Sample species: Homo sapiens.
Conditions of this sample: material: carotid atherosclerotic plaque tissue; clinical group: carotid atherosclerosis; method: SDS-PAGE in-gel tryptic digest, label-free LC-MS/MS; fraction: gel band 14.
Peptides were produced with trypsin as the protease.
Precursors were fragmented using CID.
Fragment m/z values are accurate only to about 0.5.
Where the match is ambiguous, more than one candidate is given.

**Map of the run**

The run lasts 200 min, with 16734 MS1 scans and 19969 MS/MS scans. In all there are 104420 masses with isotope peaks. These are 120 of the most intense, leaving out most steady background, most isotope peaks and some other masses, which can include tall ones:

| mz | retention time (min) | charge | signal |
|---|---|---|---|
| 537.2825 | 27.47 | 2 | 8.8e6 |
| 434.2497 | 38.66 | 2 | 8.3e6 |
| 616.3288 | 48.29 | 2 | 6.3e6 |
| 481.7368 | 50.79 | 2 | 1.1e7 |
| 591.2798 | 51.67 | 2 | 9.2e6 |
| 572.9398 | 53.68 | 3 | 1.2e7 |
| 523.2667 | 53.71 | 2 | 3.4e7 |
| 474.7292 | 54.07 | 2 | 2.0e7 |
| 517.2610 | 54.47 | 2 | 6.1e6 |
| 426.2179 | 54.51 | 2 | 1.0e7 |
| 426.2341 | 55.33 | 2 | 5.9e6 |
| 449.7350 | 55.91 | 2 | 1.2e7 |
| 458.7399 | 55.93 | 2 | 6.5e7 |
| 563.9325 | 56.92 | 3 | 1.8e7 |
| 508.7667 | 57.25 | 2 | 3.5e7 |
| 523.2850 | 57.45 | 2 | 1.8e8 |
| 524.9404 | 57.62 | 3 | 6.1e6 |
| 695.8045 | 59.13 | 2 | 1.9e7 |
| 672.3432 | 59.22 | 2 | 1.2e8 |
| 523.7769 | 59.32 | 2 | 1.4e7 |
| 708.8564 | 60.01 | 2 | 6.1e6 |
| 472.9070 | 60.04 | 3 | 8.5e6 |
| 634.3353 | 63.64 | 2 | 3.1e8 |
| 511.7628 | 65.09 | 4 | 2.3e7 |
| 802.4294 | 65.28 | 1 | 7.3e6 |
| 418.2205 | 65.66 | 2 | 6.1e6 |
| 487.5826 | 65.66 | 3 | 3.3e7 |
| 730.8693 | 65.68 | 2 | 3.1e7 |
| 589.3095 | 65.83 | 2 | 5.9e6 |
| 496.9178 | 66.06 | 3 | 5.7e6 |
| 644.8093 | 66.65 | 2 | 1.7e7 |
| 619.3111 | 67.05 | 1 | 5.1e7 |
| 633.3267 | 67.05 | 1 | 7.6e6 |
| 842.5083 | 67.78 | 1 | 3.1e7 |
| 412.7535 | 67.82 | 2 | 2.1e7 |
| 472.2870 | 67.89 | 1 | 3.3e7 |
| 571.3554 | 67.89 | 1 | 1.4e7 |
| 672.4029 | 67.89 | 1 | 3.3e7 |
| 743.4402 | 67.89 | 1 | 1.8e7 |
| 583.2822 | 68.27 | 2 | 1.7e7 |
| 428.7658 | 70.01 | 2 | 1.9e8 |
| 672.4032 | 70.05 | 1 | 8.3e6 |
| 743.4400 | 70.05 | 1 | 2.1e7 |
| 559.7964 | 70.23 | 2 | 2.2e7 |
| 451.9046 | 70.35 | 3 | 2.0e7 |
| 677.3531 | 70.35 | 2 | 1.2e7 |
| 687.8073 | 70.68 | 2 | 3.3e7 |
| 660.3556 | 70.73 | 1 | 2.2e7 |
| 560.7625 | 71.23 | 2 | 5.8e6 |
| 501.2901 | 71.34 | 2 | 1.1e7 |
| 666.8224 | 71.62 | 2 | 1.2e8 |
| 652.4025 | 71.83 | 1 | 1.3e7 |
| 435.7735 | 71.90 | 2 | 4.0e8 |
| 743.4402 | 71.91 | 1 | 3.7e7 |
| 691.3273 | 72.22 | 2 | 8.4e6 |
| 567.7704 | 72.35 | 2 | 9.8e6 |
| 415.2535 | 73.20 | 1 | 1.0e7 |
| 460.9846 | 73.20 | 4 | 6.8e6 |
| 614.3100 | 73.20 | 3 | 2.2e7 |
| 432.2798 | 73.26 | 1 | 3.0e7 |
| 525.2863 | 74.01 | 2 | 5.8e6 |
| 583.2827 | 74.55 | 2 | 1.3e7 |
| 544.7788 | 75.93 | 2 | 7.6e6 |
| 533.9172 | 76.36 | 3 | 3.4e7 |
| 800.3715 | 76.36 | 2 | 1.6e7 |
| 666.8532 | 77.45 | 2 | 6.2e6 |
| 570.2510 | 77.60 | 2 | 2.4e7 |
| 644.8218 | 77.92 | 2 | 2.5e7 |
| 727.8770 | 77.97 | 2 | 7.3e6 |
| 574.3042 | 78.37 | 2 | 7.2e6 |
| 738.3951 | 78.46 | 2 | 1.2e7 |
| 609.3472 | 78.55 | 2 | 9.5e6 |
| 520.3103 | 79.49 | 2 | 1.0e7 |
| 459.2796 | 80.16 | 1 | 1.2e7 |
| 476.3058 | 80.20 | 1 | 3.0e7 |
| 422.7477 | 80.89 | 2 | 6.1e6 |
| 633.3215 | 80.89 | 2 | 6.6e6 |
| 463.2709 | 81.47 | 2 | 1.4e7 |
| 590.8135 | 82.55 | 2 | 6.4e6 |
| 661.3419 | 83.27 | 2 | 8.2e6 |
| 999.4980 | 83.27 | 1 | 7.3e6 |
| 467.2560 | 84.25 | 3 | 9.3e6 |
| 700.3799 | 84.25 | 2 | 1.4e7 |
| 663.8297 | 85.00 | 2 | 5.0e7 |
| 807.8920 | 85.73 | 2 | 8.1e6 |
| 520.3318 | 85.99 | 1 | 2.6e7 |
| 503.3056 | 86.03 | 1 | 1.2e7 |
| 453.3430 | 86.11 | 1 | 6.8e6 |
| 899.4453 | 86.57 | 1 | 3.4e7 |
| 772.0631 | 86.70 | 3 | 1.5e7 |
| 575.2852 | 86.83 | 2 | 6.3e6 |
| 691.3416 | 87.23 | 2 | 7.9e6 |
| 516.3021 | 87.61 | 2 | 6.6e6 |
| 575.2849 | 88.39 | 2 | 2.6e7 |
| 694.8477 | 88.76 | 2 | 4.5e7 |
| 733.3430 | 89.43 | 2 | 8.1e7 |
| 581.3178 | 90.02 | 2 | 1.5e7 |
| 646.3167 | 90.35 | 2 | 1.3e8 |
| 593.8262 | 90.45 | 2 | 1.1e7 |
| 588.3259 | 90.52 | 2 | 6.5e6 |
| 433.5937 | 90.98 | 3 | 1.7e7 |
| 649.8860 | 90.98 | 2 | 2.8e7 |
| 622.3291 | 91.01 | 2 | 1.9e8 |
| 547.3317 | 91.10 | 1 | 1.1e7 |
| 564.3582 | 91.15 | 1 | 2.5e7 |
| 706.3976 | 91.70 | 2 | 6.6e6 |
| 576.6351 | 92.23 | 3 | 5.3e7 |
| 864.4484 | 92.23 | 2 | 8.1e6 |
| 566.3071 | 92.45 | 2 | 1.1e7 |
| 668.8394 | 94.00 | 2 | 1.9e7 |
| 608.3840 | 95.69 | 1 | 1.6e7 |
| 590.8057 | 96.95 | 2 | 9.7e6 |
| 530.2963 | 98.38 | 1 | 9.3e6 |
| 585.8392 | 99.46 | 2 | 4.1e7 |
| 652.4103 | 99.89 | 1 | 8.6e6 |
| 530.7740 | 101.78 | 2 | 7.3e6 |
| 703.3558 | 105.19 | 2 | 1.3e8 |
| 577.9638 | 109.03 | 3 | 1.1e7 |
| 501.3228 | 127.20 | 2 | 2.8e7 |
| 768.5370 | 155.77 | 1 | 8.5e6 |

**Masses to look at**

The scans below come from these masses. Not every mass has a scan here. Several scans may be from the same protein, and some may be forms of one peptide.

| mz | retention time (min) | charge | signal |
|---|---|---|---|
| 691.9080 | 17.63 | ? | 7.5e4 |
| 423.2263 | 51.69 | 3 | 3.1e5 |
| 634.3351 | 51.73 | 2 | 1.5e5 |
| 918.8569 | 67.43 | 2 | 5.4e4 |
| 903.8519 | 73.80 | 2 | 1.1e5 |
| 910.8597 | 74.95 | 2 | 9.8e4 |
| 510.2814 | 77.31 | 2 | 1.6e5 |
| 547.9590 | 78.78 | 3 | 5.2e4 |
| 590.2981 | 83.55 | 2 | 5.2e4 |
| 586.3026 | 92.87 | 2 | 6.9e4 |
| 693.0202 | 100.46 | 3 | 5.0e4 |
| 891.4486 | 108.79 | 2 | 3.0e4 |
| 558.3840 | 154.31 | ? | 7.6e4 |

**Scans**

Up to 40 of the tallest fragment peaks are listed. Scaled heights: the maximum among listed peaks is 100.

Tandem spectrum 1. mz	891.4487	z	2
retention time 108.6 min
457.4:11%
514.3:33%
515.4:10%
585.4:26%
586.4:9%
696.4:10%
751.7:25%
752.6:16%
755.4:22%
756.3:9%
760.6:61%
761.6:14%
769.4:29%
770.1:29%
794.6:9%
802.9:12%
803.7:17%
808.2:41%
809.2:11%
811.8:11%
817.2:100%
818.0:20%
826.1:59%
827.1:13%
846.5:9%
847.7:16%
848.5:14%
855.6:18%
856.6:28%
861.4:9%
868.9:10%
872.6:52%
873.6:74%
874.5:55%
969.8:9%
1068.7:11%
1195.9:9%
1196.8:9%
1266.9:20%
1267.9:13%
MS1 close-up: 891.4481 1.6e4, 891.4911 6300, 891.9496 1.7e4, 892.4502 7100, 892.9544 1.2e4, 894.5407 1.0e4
Ion assignments:
803.7 y7
1068.7 y9 +HQ
826.1 b14++
696.4 b6-H2O
Ranking:
1. EENVEIHQTLDQTLL: 55%
2. anything else: 45%

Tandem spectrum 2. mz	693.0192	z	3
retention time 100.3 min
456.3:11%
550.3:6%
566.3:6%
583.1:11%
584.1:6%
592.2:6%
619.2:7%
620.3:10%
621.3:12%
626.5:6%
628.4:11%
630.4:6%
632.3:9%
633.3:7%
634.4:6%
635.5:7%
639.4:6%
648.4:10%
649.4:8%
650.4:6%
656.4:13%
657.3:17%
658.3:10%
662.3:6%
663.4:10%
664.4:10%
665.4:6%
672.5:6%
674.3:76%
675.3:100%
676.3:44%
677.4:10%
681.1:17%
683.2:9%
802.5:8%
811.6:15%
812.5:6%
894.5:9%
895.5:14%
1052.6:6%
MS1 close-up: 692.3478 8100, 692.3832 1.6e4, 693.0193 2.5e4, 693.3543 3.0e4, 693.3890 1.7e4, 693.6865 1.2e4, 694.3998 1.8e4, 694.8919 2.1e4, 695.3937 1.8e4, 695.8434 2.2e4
Ion assignments:
566.3 y5
894.5 y8 +SLQ
811.6 y15++
456.3 b4
592.2 b11++
802.5 y15-H2O++
635.5 b6-NH3
1052.6 b10-H2O
Ranking:
1. LTLQPVDN[Deamidated]STISLQM[Oxidation]GTNK: 30%
2. LTLQPVDNSTISLQ[Deamidated]M[Oxidation]GTNK: 20%
3. LTLQPVDNSTISLQM[Oxidation]GTN[Deamidated]K: 10%
4. anything else: 40%

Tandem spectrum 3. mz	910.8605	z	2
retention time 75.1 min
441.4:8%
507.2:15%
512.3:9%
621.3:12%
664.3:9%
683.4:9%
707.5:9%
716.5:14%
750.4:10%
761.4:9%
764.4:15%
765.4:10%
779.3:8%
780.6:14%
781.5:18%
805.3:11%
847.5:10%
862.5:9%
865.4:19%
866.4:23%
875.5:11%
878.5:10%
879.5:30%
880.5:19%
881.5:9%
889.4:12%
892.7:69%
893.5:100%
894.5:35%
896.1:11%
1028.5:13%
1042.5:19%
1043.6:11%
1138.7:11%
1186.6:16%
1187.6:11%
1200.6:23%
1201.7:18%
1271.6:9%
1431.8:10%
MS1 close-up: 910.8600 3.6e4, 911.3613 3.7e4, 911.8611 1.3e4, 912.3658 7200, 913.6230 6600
Ion assignments:
507.2 y4
707.5 y6 +SI
764.4 y7 +G
879.5 y8 +D
1042.5 y9 +Y
1200.6 y11 +GT
1271.6 y12 +A
1431.8 y13 +C[Carbamidomethyl]
716.5 y13++
621.3 b5
779.3 b7 +GT
761.4 b7-H2O
880.5 y8 M+1
1043.6 y9 M+1
1201.7 y11 M+1
Ranking:
1. EMEC[Carbamidomethyl]AGTYDGSIDAC[Propionamide]K: 70%
2. anything else: 30%

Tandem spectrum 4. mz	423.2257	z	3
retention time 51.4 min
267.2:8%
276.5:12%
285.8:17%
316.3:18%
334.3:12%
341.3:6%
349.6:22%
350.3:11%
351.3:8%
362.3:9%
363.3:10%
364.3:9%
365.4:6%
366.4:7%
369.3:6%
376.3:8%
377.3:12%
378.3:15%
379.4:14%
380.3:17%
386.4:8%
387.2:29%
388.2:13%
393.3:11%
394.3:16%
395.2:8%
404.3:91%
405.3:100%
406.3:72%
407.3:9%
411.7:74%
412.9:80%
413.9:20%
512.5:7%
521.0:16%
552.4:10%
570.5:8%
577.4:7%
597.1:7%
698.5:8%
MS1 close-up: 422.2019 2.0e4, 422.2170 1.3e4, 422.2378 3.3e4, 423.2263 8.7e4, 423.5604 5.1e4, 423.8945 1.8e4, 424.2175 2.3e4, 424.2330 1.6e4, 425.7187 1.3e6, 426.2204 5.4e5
Ion assignments:
349.6 y7++
412.9 y9++ +AG
570.5 y12++ +KGE
380.3 y4-H2O
552.4 b13-H2O++
404.3 y13+++ or y9-H2O++
Ranking:
1. GAKGEAGLEGPPGK: 90%

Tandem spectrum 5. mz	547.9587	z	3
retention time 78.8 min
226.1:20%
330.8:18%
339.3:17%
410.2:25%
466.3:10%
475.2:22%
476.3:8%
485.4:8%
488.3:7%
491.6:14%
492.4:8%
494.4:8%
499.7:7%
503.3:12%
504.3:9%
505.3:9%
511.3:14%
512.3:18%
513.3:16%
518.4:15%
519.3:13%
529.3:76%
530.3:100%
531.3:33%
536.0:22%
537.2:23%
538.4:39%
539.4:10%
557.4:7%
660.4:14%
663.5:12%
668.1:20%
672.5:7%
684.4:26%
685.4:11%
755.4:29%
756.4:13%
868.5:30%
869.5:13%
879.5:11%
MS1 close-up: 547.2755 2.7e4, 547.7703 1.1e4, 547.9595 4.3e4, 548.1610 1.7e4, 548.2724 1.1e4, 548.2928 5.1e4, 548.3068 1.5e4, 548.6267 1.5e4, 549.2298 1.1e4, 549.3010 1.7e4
Ion assignments:
226.1 y3++ +LYR
538.4 y4 +S
868.5 b8-H2O
511.3 a5
869.5 b8-H2O M+1
Ranking:
1. ITPNLAEFAFSLYR: 85%
2. anything else: 15%

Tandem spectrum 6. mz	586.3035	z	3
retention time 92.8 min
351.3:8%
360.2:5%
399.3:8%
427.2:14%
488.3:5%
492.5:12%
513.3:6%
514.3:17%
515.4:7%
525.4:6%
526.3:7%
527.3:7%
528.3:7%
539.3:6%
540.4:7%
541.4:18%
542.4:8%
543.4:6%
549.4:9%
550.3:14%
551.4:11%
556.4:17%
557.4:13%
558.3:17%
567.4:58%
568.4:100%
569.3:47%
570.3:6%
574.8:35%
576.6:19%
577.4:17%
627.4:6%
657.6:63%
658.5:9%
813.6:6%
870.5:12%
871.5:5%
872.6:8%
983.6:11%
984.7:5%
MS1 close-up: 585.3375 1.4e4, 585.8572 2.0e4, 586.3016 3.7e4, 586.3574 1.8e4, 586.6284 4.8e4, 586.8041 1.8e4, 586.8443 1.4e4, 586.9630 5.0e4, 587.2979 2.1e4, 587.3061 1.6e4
Ion assignments: none made
Ranking: no reliable match

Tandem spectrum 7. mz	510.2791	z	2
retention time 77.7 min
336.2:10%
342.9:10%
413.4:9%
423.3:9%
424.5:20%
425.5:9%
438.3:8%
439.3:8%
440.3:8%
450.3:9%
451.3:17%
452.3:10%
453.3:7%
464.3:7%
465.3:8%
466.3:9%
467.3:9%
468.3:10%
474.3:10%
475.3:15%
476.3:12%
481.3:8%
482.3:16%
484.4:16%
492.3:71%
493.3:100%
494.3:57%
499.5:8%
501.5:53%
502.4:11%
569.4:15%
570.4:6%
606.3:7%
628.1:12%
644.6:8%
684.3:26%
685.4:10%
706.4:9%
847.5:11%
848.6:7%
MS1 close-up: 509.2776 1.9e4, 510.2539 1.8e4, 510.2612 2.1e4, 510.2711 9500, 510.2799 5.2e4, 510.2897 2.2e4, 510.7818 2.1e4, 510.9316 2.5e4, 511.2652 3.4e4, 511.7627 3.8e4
Ion assignments:
847.5 y7
424.5 y7++
484.4 b5
466.3 b5-H2O
501.5 precursor-H2O++
848.6 y7 M+1
Ranking:
1. DGTPIFTLR: 45%
2. ATDYPLIAR: 5%
3. anything else: 50%

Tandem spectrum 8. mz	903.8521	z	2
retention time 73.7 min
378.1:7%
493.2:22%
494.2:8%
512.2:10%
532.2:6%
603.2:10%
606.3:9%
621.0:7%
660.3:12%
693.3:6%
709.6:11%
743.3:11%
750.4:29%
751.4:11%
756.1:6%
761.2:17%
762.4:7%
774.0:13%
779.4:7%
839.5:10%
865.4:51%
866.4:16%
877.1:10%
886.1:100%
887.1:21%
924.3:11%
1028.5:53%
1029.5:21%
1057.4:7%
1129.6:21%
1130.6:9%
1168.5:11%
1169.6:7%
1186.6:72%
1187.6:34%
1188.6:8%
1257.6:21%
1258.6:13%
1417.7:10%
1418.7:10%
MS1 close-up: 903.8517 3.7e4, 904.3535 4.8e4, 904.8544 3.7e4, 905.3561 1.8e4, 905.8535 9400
Ion assignments:
378.1 y3 +AC[Carbamidomethyl]K
493.2 y4 +D
606.3 y5 +I
693.3 y6 +S
750.4 y7 +G
865.4 y8 +D
1028.5 y9 +Y
1129.6 y10 +T
1186.6 y11 +G
1257.6 y12 +A
1417.7 y13 +C[Carbamidomethyl]
709.6 y13++
774.0 y14++ +E
839.5 y15++ +M
779.4 b7
1057.4 b9 +YD
1168.5 y11-H2O
532.2 b4-H2O
603.2 b5-H2O
660.3 b6-H2O
761.2 b7-H2O
924.3 b8-H2O
494.2 y4 M+1
762.4 b7-H2O M+1
866.4 y8 M+1
1029.5 y9 M+1
1130.6 y10 M+1
1187.6 y11 M+1
1258.6 y12 M+1
1418.7 y13 M+1
Ranking:
1. EMEC[Carbamidomethyl]AGTYDGSIDAC[Carbamidomethyl]K: 99%

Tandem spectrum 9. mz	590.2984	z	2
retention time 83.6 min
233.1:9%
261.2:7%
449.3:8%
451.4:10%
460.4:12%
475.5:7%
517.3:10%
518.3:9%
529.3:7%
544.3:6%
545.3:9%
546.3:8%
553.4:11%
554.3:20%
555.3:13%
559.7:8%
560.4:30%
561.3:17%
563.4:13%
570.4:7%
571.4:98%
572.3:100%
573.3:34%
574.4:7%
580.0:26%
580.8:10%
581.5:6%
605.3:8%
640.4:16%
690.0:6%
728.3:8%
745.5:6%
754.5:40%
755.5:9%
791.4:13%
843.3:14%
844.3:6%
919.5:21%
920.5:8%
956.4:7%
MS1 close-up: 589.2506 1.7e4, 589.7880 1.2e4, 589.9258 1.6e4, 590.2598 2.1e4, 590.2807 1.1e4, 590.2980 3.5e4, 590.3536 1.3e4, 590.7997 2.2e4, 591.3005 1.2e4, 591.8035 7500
Ion assignments:
563.4 y5
791.4 y7 +DI
919.5 y8 +Q
460.4 y8++
261.2 b2 +FL
545.3 y5-H2O
451.4 y8-H2O++
233.1 a2
581.5 precursor-H2O++
920.5 y8 M+1
Ranking:
1. FLQDITDAEK: 90%

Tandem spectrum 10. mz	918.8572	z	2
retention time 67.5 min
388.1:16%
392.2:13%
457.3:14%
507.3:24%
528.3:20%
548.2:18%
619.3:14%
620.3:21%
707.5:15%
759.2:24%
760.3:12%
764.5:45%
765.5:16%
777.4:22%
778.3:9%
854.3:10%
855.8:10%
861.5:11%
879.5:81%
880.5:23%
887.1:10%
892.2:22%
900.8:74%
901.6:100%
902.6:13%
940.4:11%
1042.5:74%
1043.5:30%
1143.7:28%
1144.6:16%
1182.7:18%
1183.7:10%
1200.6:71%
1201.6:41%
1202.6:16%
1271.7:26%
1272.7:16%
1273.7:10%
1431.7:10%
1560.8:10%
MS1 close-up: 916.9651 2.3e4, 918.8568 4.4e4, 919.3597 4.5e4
Ion assignments:
392.2 y3 +AC[Propionamide]K
507.3 y4 +D
620.3 y5 +I
707.5 y6 +S
764.5 y7 +G
879.5 y8 +D
1042.5 y9 +Y
1143.7 y10 +T
1200.6 y11 +G
1271.7 y12 +A
1431.7 y13 +C[Carbamidomethyl]
1560.8 y14 +E
861.5 y8-H2O
388.1 b3-H2O
548.2 b4-H2O
619.3 b5-H2O
777.4 b7-H2O
940.4 b8-H2O
765.5 y7 M+1
778.3 b7-H2O M+1
880.5 y8 M+1
1043.5 y9 M+1
1144.6 y10 M+1
1201.6 y11 M+1
1272.7 y12 M+1
Ranking:
1. EM[Oxidation]EC[Carbamidomethyl]AGTYDGSIDAC[Propionamide]K: 75%
2. anything else: 25%

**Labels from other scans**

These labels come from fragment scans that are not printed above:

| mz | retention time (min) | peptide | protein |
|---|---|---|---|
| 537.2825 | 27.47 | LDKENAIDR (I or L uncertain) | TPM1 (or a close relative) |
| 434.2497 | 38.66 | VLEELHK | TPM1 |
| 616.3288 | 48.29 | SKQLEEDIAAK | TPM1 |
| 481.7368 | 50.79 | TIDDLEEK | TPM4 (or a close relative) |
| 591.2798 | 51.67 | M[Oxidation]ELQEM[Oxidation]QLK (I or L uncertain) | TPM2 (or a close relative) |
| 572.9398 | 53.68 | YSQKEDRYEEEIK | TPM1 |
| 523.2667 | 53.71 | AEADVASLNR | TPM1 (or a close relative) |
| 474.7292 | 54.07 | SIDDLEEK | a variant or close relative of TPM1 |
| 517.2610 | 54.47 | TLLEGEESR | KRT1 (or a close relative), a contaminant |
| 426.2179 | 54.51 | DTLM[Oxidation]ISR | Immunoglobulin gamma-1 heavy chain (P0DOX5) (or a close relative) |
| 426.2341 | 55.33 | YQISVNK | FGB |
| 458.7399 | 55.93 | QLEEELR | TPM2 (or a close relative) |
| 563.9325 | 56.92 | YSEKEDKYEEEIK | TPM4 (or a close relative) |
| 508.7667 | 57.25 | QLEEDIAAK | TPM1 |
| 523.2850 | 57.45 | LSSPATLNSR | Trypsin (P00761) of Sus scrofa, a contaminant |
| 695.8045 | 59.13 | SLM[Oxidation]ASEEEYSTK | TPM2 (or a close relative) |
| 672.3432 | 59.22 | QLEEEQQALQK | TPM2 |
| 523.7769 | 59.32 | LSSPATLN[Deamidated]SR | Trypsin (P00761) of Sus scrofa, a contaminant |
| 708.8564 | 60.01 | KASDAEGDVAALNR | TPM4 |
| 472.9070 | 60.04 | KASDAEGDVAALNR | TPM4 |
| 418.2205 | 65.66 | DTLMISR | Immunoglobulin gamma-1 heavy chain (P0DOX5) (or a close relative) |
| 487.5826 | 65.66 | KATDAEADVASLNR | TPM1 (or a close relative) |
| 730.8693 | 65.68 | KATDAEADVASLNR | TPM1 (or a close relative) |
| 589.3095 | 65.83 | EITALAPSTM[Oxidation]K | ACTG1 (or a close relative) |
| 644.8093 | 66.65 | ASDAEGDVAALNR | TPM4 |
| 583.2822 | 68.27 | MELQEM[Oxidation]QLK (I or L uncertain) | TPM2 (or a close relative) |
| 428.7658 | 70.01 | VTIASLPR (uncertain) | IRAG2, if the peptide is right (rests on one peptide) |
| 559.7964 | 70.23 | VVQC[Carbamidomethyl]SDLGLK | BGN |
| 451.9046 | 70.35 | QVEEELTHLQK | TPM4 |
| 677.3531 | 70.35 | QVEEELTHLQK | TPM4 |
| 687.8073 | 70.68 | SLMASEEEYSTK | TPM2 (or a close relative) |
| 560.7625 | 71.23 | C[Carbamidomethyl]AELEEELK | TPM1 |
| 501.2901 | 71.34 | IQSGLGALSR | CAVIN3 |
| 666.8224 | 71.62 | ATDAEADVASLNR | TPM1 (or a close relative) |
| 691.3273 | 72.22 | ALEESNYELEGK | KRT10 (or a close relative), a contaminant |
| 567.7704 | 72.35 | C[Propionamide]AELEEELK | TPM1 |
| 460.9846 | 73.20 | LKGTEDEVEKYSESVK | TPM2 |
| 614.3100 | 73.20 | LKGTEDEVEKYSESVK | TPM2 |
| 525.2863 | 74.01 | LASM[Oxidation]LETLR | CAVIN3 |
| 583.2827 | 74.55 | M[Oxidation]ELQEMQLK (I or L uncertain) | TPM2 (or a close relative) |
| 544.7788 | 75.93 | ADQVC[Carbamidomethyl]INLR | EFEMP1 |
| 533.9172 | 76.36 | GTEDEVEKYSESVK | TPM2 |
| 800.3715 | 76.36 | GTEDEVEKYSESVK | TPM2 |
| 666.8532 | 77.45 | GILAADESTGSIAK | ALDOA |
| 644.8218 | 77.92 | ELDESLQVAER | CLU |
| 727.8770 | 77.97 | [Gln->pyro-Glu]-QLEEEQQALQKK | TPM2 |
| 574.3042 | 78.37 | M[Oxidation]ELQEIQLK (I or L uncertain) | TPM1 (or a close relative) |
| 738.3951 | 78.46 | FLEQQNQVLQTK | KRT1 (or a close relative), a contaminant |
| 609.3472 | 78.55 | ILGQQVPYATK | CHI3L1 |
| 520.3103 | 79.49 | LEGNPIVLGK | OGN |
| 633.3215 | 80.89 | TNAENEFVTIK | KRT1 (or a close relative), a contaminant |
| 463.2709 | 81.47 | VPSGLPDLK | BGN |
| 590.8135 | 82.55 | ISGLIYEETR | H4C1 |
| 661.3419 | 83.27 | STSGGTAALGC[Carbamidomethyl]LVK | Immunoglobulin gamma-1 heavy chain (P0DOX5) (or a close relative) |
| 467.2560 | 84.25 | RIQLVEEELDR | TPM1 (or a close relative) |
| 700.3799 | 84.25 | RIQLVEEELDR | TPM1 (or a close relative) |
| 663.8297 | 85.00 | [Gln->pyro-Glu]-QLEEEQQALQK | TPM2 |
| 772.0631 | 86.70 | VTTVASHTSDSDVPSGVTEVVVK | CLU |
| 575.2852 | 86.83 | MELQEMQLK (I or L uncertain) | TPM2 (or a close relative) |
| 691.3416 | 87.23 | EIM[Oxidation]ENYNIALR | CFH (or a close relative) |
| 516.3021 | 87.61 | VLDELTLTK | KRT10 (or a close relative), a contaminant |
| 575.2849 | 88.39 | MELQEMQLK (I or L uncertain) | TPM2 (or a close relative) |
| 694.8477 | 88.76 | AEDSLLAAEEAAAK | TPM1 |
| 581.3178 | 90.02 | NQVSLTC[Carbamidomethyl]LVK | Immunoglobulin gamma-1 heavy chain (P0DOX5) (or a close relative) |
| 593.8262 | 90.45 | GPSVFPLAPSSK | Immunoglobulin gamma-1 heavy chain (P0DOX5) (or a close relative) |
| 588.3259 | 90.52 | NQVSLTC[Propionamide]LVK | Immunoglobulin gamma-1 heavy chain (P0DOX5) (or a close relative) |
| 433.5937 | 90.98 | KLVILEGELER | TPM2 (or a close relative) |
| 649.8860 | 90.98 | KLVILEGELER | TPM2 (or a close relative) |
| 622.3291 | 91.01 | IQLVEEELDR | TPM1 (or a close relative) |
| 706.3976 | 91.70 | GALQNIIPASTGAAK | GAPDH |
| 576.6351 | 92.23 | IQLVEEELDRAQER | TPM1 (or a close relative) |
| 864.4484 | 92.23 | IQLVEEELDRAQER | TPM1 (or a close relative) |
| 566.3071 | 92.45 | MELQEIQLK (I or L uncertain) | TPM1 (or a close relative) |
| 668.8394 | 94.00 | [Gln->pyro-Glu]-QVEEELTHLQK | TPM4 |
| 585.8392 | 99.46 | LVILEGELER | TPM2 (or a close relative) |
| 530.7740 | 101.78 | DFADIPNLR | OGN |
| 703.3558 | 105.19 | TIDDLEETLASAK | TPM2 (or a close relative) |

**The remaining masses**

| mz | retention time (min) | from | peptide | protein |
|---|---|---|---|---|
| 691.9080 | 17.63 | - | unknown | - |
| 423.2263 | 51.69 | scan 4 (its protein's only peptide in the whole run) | GAKGEAGLEGPPGK | COL5A1 (rests on one peptide) |
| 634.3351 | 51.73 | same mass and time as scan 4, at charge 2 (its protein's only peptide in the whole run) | GAKGEAGLEGPPGK | COL5A1 (rests on one peptide) |
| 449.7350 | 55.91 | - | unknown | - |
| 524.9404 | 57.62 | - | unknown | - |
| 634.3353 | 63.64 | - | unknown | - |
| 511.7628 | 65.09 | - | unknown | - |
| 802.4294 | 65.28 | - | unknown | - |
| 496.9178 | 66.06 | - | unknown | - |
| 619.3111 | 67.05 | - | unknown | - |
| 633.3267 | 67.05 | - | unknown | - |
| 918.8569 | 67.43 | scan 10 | EM[Oxidation]EC[Carbamidomethyl]AGTYDGSIDAC[Propionamide]K (uncertain) | CFI, if the peptide is right |
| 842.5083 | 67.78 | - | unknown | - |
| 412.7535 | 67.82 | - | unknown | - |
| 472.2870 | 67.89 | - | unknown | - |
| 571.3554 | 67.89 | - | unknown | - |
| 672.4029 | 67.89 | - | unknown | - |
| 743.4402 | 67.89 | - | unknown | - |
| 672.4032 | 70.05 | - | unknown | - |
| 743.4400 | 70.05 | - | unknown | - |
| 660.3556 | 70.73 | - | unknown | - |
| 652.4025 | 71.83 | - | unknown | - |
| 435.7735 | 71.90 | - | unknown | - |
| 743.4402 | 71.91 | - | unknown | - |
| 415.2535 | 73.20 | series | likely an ethoxylated polymer, in a series 44.026 Da apart in neutral mass | - |
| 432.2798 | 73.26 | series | likely an ethoxylated polymer, in a series 44.026 Da apart in neutral mass | - |
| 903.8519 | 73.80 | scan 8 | EMEC[Carbamidomethyl]AGTYDGSIDAC[Carbamidomethyl]K | CFI |
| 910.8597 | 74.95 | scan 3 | EMEC[Carbamidomethyl]AGTYDGSIDAC[Propionamide]K (uncertain) | CFI, if the peptide is right |
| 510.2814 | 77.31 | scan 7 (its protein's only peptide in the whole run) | DGTPIFTLR (only a guess) | DCDC1, if the peptide is right (rests on one peptide) |
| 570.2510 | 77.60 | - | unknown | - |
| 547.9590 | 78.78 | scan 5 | ITPNLAEFAFSLYR | - |
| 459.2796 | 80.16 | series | likely an ethoxylated polymer, in a series 44.026 Da apart in neutral mass | - |
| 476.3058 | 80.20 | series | likely an ethoxylated polymer, in a series 44.026 Da apart in neutral mass | - |
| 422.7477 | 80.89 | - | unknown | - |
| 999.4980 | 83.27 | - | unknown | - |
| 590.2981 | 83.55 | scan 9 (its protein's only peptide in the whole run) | FLQDITDAEK | CLEC5A (rests on one peptide) |
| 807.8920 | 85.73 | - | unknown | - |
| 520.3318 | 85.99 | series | likely an ethoxylated polymer, in a series 44.026 Da apart in neutral mass | - |
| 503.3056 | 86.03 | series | likely an ethoxylated polymer, in a series 44.026 Da apart in neutral mass | - |
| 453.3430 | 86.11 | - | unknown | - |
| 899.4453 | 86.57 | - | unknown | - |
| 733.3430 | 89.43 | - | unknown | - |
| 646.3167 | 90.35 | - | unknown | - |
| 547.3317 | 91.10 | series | likely an ethoxylated polymer, in a series 44.026 Da apart in neutral mass | - |
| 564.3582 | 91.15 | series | likely an ethoxylated polymer, in a series 44.026 Da apart in neutral mass | - |
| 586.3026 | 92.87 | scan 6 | unknown | - |
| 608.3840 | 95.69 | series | likely an ethoxylated polymer, in a series 44.026 Da apart in neutral mass | - |
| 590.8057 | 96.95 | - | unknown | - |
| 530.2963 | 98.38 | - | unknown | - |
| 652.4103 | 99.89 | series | likely an ethoxylated polymer, in a series 44.026 Da apart in neutral mass | - |
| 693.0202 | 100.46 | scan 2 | LTLQPVDN[Deamidated]STISLQM[Oxidation]GTNK (only a guess) | CNN3, if the peptide is right |
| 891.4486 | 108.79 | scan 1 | EENVEIHQTLDQTLL (uncertain) | TPM2 (or a close relative), if the peptide is right |
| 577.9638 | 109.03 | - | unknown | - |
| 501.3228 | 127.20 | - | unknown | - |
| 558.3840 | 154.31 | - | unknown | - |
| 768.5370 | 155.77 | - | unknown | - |